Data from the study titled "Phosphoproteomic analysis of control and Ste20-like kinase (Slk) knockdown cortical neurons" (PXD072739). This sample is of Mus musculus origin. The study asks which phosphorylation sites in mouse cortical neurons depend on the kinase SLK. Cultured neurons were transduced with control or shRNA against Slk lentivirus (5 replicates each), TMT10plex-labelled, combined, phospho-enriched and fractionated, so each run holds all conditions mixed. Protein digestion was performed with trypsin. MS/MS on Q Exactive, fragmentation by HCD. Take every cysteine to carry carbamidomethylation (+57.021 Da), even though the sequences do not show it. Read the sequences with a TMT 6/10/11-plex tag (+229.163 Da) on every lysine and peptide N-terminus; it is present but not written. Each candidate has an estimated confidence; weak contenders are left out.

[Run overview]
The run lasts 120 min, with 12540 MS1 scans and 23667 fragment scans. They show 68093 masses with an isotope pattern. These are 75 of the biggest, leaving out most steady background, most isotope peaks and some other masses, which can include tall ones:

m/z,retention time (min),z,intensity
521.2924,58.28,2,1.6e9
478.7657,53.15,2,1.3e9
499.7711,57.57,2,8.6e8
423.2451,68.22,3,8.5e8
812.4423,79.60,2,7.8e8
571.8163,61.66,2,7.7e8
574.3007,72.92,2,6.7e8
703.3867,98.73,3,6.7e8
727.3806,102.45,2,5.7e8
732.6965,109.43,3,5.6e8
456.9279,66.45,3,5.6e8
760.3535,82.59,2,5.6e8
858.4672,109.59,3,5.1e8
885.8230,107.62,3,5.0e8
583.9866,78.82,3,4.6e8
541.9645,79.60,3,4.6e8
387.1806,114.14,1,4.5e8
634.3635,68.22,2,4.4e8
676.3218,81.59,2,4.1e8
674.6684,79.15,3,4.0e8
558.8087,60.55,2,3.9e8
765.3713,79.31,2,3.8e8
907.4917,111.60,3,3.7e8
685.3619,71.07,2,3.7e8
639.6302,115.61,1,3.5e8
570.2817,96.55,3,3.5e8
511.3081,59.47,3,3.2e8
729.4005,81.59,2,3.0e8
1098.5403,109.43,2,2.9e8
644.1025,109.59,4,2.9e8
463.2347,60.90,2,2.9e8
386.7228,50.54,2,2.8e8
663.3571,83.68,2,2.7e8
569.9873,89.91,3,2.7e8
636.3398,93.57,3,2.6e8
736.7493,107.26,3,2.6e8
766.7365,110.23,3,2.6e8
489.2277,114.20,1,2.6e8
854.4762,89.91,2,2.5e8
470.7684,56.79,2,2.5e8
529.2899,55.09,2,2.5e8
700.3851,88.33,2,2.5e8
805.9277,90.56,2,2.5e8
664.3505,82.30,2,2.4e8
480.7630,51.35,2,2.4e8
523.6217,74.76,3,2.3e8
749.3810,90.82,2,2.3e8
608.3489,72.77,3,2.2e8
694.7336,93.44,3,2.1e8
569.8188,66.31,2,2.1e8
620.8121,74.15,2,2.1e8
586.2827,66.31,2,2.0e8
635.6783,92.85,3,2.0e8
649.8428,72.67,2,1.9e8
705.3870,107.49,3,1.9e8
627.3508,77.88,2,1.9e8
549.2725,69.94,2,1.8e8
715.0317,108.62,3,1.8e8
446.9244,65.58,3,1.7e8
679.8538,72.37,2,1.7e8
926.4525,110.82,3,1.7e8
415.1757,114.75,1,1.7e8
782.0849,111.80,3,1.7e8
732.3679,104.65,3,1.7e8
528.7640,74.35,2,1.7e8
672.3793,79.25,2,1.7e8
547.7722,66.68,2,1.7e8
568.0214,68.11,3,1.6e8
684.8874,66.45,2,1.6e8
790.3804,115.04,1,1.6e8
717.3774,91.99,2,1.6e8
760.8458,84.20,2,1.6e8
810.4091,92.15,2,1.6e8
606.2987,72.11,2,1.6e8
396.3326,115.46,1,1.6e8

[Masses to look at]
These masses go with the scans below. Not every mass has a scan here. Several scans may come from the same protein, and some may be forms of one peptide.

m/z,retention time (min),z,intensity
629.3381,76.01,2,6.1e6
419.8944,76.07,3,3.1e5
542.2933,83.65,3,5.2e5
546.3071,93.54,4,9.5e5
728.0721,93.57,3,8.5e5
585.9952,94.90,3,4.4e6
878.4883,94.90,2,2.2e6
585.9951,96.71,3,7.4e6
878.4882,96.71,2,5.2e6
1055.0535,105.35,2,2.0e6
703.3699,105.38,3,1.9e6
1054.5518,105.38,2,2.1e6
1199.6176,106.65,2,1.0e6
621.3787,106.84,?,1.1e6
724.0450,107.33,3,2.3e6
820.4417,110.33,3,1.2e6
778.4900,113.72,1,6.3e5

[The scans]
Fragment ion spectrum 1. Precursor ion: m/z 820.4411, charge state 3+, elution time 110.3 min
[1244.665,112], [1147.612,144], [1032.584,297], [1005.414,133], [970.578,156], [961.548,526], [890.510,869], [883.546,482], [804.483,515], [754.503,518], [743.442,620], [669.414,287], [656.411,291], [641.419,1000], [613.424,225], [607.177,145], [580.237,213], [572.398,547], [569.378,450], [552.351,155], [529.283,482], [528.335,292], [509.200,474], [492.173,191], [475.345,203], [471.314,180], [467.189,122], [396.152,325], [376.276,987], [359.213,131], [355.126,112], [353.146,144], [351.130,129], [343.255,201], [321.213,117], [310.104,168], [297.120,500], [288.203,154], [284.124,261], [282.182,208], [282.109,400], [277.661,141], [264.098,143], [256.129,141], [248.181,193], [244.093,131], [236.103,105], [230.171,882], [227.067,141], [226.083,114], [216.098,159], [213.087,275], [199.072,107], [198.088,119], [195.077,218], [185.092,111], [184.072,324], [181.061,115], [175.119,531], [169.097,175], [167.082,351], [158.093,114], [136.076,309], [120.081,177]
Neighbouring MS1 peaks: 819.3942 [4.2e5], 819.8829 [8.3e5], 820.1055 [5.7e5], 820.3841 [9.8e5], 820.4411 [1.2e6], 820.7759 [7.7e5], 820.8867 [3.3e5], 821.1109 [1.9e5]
Possible peptides:
- LQGLLESSNTNAVYS[+79.9663]PVK isolated at M+1 (prob. 98%)
Peak labels: {"b4": 641.419, "y1": 376.276, "whole tag": 230.171, "y3": 572.398, "b5": 754.503, "y5-H3PO4": 804.483, "b6": 883.546, "imm Y": 136.076, "b3": 528.335, "a4": 613.424, "y2": 475.345, "b1": 343.255, "b2": 471.314, "b7": 970.578, "y4-H3PO4++": 321.213}

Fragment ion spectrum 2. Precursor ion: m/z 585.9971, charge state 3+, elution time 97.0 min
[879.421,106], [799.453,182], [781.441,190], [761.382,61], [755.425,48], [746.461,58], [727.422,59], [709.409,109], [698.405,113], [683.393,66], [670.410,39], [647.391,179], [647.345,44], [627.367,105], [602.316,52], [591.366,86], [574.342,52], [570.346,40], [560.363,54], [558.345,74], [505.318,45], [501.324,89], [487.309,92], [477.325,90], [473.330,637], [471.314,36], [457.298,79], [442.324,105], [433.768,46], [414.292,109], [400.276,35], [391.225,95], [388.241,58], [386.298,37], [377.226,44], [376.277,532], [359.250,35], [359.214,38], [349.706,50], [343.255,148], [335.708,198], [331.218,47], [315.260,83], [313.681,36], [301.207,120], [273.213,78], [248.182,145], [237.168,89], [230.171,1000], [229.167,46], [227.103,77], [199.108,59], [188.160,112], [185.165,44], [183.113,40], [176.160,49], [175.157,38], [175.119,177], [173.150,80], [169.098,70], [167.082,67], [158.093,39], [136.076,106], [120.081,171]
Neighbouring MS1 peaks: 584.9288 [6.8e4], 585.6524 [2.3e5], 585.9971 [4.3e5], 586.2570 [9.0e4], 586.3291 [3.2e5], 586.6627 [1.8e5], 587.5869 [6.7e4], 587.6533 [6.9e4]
Possible peptides:
- ALSGS[+79.9663]ATLVSSPK (prob. 98%)
Peak labels: {"whole tag": 230.171, "y2": 473.330, "y1": 376.277, "b7-H3PO4": 799.453, "y4": 647.391, "b1": 301.207, "b6-H3PO4": 698.405, "b2": 414.292, "b7-H2O": 879.421, "b5-H3PO4": 627.367, "b3": 501.324, "y2++": 237.168, "a1": 273.213, "b4": 558.345, "y5": 746.461, "y3": 560.363, "a2": 386.298, "y1-NH3": 359.250}

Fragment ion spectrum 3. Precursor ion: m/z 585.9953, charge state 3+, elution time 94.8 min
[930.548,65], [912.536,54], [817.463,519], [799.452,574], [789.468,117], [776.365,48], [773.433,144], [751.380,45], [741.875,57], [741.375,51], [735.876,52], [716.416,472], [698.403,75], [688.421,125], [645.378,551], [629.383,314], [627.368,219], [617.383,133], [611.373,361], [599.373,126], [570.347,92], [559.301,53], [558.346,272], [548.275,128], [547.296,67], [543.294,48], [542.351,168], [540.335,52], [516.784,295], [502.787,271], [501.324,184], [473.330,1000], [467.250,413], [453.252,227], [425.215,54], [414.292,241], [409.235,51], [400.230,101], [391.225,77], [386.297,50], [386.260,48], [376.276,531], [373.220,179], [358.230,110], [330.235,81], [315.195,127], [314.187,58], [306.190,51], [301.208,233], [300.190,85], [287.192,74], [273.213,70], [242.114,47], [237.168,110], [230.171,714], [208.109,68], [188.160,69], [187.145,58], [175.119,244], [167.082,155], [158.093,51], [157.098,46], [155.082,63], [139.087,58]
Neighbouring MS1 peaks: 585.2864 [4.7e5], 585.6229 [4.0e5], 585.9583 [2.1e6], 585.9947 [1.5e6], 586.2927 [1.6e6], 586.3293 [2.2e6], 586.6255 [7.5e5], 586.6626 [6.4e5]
Same precursor as scan 2, but 2 min earlier. A modification may sit on another residue here, which would move the fragments between the two sites. Shared peaks include that scan's b1, b2, b3, b4, y1, y2 and y2++.
Possible peptides:
- ALSGSATLVSS[+79.9663]PK (prob. 90%)
- ALSGSATLVS[+79.9663]SPK (prob. 5%)
The fragments leave the site open.
Peak labels (top candidate): {"y2": 473.330, "whole tag": 230.171, "b7-H2O": 799.452, "b5": 645.378, "y1": 376.276, "b7": 817.463, "b6": 716.416, "y4-H3PO4": 629.383, "b4": 558.346, "b2": 414.292, "b1": 301.208, "b5-H2O": 627.368, "b3": 501.324, "y3-H3PO4": 542.351, "a5": 617.383, "y4-H3PO4++": 315.195, "a6": 688.421, "a7": 789.468, "y2++": 237.168, "internal-LVS": 300.190, "b6-H2O": 698.403, "a1": 273.213, "y8-H2O++": 547.296, "b8": 930.548, "b8-H2O": 912.536, "b4-H2O": 540.335, "a2": 386.297}

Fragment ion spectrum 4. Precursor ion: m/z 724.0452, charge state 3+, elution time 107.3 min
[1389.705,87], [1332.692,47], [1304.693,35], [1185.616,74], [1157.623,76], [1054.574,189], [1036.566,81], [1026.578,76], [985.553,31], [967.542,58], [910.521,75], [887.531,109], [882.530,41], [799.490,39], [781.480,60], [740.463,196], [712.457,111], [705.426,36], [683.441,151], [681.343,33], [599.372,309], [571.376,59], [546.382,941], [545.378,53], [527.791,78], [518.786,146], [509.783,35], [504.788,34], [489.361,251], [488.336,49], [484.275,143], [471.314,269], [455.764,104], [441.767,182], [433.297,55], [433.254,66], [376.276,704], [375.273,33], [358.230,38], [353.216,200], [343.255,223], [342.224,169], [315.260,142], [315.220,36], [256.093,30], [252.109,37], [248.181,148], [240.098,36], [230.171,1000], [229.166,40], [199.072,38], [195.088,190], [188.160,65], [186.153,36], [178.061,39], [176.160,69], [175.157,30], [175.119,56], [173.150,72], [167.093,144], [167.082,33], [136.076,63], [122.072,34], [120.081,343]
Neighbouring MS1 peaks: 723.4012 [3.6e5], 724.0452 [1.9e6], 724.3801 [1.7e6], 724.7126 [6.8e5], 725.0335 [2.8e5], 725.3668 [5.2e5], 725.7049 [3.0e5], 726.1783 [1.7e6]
Possible peptides:
- IQQLS[+79.9663]EGSMFGHGLK (prob. 70%)
- IQQLSEGS[+79.9663]MFGHGLK (prob. 30%)
The fragments leave the site open.
Peak labels (top candidate): {"whole tag": 230.171, "y3": 546.382, "y1": 376.276, "imm F": 120.081, "b3": 599.372, "b2": 471.314, "y2": 489.361, "b1": 343.255, "y5": 740.463, "internal-GH": 195.088, "b8-H3PO4": 1054.574, "y4++": 342.224, "y4": 683.441, "internal-GH-CO": 167.093, "a1": 315.260, "b4": 712.457, "y6": 887.531, "b11-H3PO4": 1389.705, "b6-H3PO4": 910.521, "b9-H3PO4": 1185.616, "b5-H3PO4": 781.480, "a3": 571.376, "b7-H3PO4": 967.542, "b10-H3PO4": 1332.692, "internal-GHG": 252.109}

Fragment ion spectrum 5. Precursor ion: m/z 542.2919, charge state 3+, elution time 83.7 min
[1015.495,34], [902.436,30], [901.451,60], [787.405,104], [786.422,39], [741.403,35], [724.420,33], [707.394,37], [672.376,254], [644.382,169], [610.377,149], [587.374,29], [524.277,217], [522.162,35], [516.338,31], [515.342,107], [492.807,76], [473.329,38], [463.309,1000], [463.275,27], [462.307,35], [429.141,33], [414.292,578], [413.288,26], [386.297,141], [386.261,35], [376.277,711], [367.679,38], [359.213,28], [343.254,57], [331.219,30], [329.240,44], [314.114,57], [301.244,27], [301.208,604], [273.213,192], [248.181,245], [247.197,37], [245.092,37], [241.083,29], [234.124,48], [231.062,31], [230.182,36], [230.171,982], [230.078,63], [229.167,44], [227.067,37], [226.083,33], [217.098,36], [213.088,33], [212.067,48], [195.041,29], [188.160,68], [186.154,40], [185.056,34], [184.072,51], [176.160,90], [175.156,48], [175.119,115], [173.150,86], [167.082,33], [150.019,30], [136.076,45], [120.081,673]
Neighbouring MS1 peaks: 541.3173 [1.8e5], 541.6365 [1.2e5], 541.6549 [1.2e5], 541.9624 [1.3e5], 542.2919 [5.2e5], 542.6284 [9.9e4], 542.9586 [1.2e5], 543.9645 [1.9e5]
Possible peptides: unknown

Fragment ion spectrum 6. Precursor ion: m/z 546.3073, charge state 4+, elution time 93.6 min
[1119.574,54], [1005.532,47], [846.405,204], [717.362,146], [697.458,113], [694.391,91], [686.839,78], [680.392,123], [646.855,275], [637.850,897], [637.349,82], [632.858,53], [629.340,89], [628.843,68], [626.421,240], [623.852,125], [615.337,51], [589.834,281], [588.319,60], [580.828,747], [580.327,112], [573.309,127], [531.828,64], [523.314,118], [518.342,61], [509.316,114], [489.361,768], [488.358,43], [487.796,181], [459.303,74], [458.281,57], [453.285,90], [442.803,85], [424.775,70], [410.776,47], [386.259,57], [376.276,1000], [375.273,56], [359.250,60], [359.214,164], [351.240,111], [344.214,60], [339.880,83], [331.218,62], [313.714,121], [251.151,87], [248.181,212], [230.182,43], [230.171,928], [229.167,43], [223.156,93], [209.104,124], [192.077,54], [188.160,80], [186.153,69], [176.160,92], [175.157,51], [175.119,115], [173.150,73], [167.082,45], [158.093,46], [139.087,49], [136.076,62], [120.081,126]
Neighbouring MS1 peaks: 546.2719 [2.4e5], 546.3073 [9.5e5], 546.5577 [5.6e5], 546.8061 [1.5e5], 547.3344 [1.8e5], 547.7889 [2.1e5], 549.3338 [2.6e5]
Possible peptides:
- NKFGS[+79.9663]ADNIAHLK (prob. 99%)
Peak labels: {"y1": 376.276, "whole tag": 230.171, "b8-H3PO4++": 637.850, "y2": 489.361, "b7-H3PO4++": 580.828, "y3": 626.421, "b5-H3PO4++": 487.796, "imm F": 120.081, "internal-AH": 209.104, "y3++": 313.714, "b6-H3PO4++": 523.314, "y4": 697.458, "b2++": 351.240, "internal-HL-CO": 223.156, "b9-H3PO4++": 694.391, "b4++": 453.285, "internal-HL": 251.151, "b8++": 686.839, "b3++": 424.775, "y1-NH3": 359.250, "b1": 344.214}

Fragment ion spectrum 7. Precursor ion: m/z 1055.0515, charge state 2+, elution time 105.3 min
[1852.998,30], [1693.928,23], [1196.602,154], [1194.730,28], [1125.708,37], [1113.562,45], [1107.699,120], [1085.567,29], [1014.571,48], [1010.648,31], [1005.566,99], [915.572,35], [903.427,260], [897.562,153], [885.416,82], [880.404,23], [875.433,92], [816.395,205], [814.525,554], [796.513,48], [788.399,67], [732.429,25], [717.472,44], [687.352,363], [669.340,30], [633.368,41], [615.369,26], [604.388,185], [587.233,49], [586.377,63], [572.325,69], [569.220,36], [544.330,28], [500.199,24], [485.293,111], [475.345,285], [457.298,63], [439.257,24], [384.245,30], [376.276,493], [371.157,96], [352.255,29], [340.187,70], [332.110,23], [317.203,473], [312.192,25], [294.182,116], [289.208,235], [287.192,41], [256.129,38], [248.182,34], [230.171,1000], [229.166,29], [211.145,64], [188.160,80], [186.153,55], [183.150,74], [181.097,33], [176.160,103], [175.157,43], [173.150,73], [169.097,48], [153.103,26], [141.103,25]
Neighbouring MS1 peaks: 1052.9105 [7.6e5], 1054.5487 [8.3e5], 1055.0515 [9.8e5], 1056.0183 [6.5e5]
Possible peptides:
- SPASDESPLT[+79.9663]PLEVK isolated at M+1 (prob. 99%)
Peak labels: {"whole tag": 230.171, "y5": 814.525, "y1": 376.276, "b1": 317.203, "b5": 687.352, "y2": 475.345, "b7": 903.427, "a1": 289.208, "b6": 816.395, "y3": 604.388, "b10-H3PO4": 1196.602, "y6-H3PO4": 897.562, "y8-H3PO4": 1107.699, "b3": 485.293, "parent-H3PO4++": 1005.566, "internal-PASD": 371.157, "a7": 875.433, "b7-H2O": 885.416, "internal-PL-CO": 183.150, "internal-PLE": 340.187, "b4": 572.325, "a6": 788.399, "internal-PL": 211.145, "y3-H2O": 586.377, "a3": 457.298, "internal-PASDES": 587.233, "internal-PA": 169.097, "y5-H2O": 796.513, "b9": 1113.562, "y4": 717.472, "internal-PAS": 256.129, "y7-H3PO4": 1010.648, "b5-H2O": 669.340, "a9": 1085.567, "y9-H3PO4": 1194.730, "a4": 544.330, "internal-PA-CO": 141.103, "internal-PASDE": 500.199, "internal-PLEV": 439.257, "internal-SDE": 332.110, "y14-H3PO4": 1693.928}

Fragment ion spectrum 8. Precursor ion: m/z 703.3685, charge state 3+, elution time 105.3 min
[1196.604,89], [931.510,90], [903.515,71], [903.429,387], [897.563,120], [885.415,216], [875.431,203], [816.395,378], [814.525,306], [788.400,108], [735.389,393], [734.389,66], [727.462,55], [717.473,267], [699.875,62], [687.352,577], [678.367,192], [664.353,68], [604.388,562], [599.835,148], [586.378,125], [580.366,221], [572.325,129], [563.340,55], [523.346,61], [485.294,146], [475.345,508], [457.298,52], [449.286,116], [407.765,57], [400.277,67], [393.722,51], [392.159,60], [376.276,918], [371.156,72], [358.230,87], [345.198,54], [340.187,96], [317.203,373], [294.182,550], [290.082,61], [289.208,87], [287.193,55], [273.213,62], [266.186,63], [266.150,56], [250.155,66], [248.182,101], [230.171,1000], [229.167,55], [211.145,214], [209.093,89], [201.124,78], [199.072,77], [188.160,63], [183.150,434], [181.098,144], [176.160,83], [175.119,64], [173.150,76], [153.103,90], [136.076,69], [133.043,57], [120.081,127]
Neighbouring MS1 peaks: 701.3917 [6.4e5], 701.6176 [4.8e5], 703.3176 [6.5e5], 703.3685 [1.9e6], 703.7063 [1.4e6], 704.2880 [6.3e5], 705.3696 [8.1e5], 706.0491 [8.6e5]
Possible peptides:
- SPASDESPLT[+79.9663]PLEVK (prob. 99%)
Peak labels: {"whole tag": 230.171, "y1": 376.276, "b5": 687.352, "y3": 604.388, "y3-NH3++": 294.182, "y2": 475.345, "internal-PL-CO": 183.150, "b7": 903.429, "b6": 816.395, "b1": 317.203, "y5": 814.525, "y4": 717.473, "b7-H2O": 885.415, "internal-PL": 211.145, "a7": 875.431, "b3": 485.294, "b4": 572.325, "y3-H2O": 586.378, "y6-H3PO4": 897.563, "y6-H3PO4++": 449.286, "a6": 788.400, "internal-PLE": 340.187, "b10-H3PO4": 1196.604, "a1": 289.208, "internal-PASD": 371.156, "internal-PLT[+79.9663]": 392.159, "y5++": 407.765, "a3": 457.298}

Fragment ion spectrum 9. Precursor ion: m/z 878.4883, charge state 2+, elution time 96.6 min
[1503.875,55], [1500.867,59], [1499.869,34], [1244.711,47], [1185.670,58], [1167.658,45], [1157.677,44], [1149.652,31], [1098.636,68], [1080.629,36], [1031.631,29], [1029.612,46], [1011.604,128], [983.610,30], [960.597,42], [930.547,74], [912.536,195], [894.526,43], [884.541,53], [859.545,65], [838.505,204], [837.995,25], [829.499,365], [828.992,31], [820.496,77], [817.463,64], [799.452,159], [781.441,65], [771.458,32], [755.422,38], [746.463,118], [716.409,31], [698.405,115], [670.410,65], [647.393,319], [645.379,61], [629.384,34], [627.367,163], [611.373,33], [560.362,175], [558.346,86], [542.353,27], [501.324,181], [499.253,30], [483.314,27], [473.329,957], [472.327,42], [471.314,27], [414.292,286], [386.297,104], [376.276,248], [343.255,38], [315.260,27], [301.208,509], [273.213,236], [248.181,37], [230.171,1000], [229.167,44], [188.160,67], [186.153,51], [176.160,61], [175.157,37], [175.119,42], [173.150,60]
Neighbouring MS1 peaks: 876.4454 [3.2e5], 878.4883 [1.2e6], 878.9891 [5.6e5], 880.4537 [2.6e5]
Same neutral mass as scan 3, in a different charge state, but 2 min later. A modification may sit on another residue here, which would move the fragments between the two sites. Shared peaks include that scan's b1, b2, b3, b4, y1 and y2.
Possible peptides:
- ALSGS[+79.9663]ATLVSSPK (prob. 80%)
- ALSGSAT[+79.9663]LVSSPK (prob. 20%)
The fragments leave the site open.
Peak labels (top candidate): {"whole tag": 230.171, "y2": 473.329, "b1": 301.208, "parent-H3PO4++": 829.499, "y4": 647.393, "b2": 414.292, "y1": 376.276, "a1": 273.213, "b8-H3PO4": 912.536, "b3": 501.324, "y3": 560.362, "b5-H3PO4": 627.367, "b7-H3PO4": 799.452, "b9-H3PO4": 1011.604, "y5": 746.463, "b6-H3PO4": 698.405, "a2": 386.297, "b4": 558.346, "b10-H3PO4": 1098.636, "y6": 859.545, "b11-H3PO4": 1185.670, "y11-H3PO4": 1244.711, "y10-H3PO4": 1157.677, "y7": 960.597, "y4-H2O": 629.384, "y8": 1031.631, "y3-H2O": 542.353, "b3-H2O": 483.314}

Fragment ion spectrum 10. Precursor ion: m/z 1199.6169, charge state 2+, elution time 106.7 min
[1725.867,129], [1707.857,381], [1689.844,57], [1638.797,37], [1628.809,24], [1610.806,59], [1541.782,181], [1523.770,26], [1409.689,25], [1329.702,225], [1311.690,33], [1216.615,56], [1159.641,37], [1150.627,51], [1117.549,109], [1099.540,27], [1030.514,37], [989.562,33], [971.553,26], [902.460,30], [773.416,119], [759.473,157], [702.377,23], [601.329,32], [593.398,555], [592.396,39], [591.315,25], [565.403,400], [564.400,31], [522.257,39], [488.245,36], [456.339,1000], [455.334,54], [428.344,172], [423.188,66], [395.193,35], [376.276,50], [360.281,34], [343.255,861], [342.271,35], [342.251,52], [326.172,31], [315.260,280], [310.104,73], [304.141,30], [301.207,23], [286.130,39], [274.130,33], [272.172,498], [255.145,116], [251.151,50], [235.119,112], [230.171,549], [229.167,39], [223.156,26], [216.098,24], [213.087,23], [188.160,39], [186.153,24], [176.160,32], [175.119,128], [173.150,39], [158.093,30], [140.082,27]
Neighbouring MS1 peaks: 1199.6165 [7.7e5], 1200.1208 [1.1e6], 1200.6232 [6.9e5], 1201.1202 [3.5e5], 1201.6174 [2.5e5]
Possible peptides:
- LLHPS[+79.9663]PDLVSQEATLSEPR (prob. 99%)
Peak labels: {"b2": 456.339, "b1": 343.255, "b3": 593.398, "whole tag": 230.171, "y2": 272.172, "a3": 565.403, "y16-H3PO4": 1707.857, "a1": 315.260, "y12": 1329.702, "y14": 1541.782, "a2": 428.344, "b5-H3PO4": 759.473, "y1": 175.119, "y7": 773.416, "y2-NH3": 255.145, "internal-HP": 235.119, "y10": 1117.549, "y15-H3PO4": 1610.806, "y11": 1216.615, "parent-H3PO4++": 1150.627, "internal-LH": 251.151, "y9": 1030.514, "y4": 488.245, "y12-H2O": 1311.690, "y5": 601.329, "internal-PDL": 326.172, "y1-NH3": 158.093, "y8": 902.460, "y10-H2O": 1099.540, "b7-H3PO4": 971.553, "internal-LH-CO": 223.156, "y14-H2O": 1523.770, "internal-SQ": 216.098, "internal-PD": 213.087, "y6": 702.377}

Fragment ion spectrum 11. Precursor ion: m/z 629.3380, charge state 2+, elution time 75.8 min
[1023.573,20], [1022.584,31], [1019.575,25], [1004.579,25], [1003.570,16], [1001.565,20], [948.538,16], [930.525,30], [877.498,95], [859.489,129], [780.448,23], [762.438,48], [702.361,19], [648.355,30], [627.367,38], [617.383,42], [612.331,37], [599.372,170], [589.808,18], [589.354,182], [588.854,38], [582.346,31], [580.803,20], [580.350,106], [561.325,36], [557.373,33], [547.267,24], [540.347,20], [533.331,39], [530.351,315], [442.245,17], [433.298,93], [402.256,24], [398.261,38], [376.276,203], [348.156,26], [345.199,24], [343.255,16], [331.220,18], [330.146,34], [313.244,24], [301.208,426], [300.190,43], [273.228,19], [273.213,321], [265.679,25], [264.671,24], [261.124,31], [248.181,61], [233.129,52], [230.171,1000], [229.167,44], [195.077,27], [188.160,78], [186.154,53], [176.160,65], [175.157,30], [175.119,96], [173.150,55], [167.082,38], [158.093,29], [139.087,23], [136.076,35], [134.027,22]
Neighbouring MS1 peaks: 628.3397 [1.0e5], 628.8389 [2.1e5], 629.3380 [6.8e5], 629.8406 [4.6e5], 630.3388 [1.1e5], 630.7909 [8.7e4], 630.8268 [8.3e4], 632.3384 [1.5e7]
Possible peptides:
- APYS[+79.9663]PGK (prob. 99%)
Peak labels: {"whole tag": 230.171, "b1": 301.208, "a1": 273.213, "y3": 530.351, "y1": 376.276, "y4-H3PO4": 599.372, "y6-H3PO4": 859.489, "parent-H3PO4++": 580.350, "y2": 433.298, "internal-PY-CO": 233.129, "y5-H3PO4": 762.438, "y4-H3PO4++": 300.190, "a3": 533.331, "b2": 398.261, "b3": 561.325, "imm Y": 136.076, "internal-PY": 261.124}

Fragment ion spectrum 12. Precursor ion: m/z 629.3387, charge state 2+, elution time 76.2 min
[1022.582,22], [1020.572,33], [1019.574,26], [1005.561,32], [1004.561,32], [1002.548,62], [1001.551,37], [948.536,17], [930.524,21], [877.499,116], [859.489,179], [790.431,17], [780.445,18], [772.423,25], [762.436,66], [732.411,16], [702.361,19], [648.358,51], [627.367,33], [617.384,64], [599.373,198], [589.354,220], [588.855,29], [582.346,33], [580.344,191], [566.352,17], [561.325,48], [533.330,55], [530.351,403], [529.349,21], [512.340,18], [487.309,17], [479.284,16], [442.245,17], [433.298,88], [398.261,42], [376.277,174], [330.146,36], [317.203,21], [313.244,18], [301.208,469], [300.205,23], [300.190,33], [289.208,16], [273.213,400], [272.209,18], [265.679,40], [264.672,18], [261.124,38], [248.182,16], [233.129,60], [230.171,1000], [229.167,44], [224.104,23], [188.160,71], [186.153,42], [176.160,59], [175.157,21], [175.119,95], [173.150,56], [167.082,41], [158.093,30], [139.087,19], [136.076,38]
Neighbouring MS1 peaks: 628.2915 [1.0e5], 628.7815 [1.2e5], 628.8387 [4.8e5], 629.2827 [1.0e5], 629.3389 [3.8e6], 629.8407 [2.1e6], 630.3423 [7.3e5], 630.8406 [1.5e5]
The same precursor as scan 11 and at about the same time. Shared peaks include that scan's b1, b2, b3, y1, y2 and y3.
Possible peptides:
- APYS[+79.9663]PGK (prob. 99%)
Peak labels: {"whole tag": 230.171, "b1": 301.208, "y3": 530.351, "a1": 273.213, "y4-H3PO4": 599.373, "parent-H3PO4++": 580.344, "y6-H3PO4": 859.489, "y1": 376.277, "y2": 433.298, "y5-H3PO4": 762.436, "internal-PY-CO": 233.129, "a3": 533.330, "b3": 561.325, "b2": 398.261, "imm Y": 136.076, "internal-PY": 261.124, "y4-H3PO4++": 300.190, "y3-H2O": 512.340}

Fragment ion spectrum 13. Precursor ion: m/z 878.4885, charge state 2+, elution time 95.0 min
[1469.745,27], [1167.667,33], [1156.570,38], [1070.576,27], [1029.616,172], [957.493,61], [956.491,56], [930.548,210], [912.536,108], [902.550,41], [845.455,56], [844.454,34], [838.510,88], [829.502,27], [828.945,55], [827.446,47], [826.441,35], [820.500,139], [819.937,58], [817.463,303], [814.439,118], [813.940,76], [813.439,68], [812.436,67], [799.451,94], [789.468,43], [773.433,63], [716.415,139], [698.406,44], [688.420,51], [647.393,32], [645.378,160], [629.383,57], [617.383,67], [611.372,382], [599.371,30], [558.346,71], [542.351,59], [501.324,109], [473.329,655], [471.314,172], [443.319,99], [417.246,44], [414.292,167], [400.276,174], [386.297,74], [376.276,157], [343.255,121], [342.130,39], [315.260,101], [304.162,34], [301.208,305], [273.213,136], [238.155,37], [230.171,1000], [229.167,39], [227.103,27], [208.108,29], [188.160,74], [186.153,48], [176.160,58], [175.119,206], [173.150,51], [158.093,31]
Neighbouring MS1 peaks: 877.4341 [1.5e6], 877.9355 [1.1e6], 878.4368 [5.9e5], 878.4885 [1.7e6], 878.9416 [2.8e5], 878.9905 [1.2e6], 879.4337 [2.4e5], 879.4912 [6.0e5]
The same neutral mass as scan 3, at another charge and at about the same time. Recurring here: scan 3's b3, b4, b5, b6, b7, b8, y1 and y2.
Possible peptides:
- ALSGSATLVSS[+79.9663]PK (prob. 95%)
Peak labels: {"whole tag": 230.171, "y2": 473.329, "b1": 301.208, "b7": 817.463, "b8": 930.548, "b9": 1029.616, "b2": 414.292, "b5": 645.378, "y1": 376.276, "b6": 716.415, "a1": 273.213, "b3": 501.324, "b8-H2O": 912.536, "b7-H2O": 799.451, "a2": 386.297, "b4": 558.346, "a5": 617.383, "y3-H3PO4": 542.351, "y4-H3PO4": 629.383, "a6": 688.420, "b6-H2O": 698.406, "a7": 789.468, "a8": 902.550, "parent-H3PO4++": 829.502}

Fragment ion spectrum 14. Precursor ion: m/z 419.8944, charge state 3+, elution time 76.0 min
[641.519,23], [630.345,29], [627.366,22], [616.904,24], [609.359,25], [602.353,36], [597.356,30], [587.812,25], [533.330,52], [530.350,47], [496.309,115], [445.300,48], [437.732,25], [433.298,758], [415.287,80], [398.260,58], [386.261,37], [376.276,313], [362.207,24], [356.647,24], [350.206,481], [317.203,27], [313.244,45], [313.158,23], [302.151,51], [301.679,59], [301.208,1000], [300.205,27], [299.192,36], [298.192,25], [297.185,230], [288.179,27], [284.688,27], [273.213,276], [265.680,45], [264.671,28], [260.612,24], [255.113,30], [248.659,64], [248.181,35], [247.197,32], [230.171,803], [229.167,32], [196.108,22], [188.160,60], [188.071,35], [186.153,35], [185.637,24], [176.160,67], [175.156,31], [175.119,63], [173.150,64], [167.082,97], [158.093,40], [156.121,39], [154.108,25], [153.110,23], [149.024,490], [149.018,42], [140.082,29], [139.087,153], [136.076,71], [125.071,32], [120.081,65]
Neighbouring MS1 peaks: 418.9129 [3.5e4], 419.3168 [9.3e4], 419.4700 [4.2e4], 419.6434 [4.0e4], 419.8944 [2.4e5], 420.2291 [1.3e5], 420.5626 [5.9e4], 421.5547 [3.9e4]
The same neutral mass as scan 11, in a different charge state and at about the same time. Shared peaks include scan 11's b1, b2, y1, y2 and y3.
Possible peptides:
- APYS[+79.9663]PGK (prob. 90%)
Peak labels: {"b1": 301.208, "whole tag": 230.171, "y2": 433.298, "y1": 376.276, "a1": 273.213, "y2-H2O": 415.287, "imm Y": 136.076, "b2": 398.260, "a3": 533.330, "y3": 530.350, "y3++": 265.680, "b4-H3PO4": 630.345}

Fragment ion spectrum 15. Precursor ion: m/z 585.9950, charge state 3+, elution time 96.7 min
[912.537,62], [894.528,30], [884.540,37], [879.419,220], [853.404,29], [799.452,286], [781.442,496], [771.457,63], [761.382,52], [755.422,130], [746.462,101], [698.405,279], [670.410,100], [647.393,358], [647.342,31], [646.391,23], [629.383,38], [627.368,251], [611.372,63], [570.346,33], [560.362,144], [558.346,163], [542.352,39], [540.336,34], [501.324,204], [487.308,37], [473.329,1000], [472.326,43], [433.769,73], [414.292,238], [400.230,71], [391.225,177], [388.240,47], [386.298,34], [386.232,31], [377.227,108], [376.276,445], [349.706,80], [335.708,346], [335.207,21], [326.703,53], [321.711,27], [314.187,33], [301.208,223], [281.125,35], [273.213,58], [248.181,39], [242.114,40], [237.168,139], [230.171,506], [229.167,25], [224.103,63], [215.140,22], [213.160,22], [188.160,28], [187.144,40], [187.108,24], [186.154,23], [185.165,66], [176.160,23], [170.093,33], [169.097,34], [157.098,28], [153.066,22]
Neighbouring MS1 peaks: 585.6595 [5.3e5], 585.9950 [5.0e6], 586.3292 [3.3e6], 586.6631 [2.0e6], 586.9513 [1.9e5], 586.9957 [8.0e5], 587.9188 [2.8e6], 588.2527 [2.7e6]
The same neutral mass as scan 13, in a different charge state, but 2 min later. A modification may sit on another residue here, which would move the fragments between the two sites. The peaks in common include that scan's b1, b2, b3, b4, y1 and y2.
Possible peptides:
- ALSGS[+79.9663]ATLVSSPK (prob. 99%)
Peak labels: {"y2": 473.329, "whole tag": 230.171, "y1": 376.276, "y4": 647.393, "b7-H3PO4": 799.452, "b6-H3PO4": 698.405, "b5-H3PO4": 627.368, "b2": 414.292, "b1": 301.208, "b7-H2O": 879.419, "b3": 501.324, "b4": 558.346, "y3": 560.362, "y2++": 237.168, "y5": 746.462, "internal-LV-CO": 185.165, "b8-H3PO4": 912.537, "a1": 273.213, "internal-TL-CO": 187.144, "y3-H2O": 542.352, "y4-H2O": 629.383, "internal-VS-H2O": 169.097, "b4-H2O": 540.336, "a2": 386.298, "internal-VS": 187.108, "internal-LV": 213.160, "internal-TL": 215.140}

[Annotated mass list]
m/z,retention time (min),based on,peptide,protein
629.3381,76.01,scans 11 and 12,APYS[+79.9663]PGK,Myo16
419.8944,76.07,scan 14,APYS[+79.9663]PGK,Myo16
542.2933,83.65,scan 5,unlabelled,-
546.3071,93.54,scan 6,NKFGS[+79.9663]ADNIAHLK,Tmcc2 (or a close relative)
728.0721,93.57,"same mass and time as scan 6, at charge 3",NKFGS[+79.9663]ADNIAHLK,Tmcc2 (or a close relative)
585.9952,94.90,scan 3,ALSGSATLVSS[+79.9663]PK (site uncertain),Tmcc2
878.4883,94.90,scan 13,ALSGSATLVSS[+79.9663]PK,Tmcc2
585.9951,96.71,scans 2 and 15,ALSGS[+79.9663]ATLVSSPK,Tmcc2
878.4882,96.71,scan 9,ALSGS[+79.9663]ATLVSSPK (site uncertain),Tmcc2
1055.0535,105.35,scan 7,SPASDESPLT[+79.9663]PLEVK isolated at M+1,Myo16
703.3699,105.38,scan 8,SPASDESPLT[+79.9663]PLEVK,Myo16
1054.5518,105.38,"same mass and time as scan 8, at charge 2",SPASDESPLT[+79.9663]PLEVK,Myo16
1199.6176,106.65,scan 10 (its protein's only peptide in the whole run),LLHPS[+79.9663]PDLVSQEATLSEPR,Cmip (rests on one peptide)
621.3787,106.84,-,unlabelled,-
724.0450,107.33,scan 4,IQQLS[+79.9663]EGSMFGHGLK (site uncertain),Tmcc2
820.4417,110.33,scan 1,LQGLLESSNTNAVYS[+79.9663]PVK isolated at M+1,Myo16
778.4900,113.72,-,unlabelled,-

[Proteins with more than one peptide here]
- Scans 1, 7, 8, 11, 12 and 14: 3 peptides of Unconventional myosin-XVI (Myo16, Q5DU14). These scans cover residues 869-886, 1518-1532 and 1696-1702 of its 1919 residues.
- Scans 2, 3, 4, 6, 9, 13 and 15: 3 peptides of Transmembrane and coiled-coil domains protein 2 (Tmcc2, Q80W04). These scans cover residues 71-85, 431-443 and 457-469 of its 706 residues. 1 of the peptides could also come from a close relative.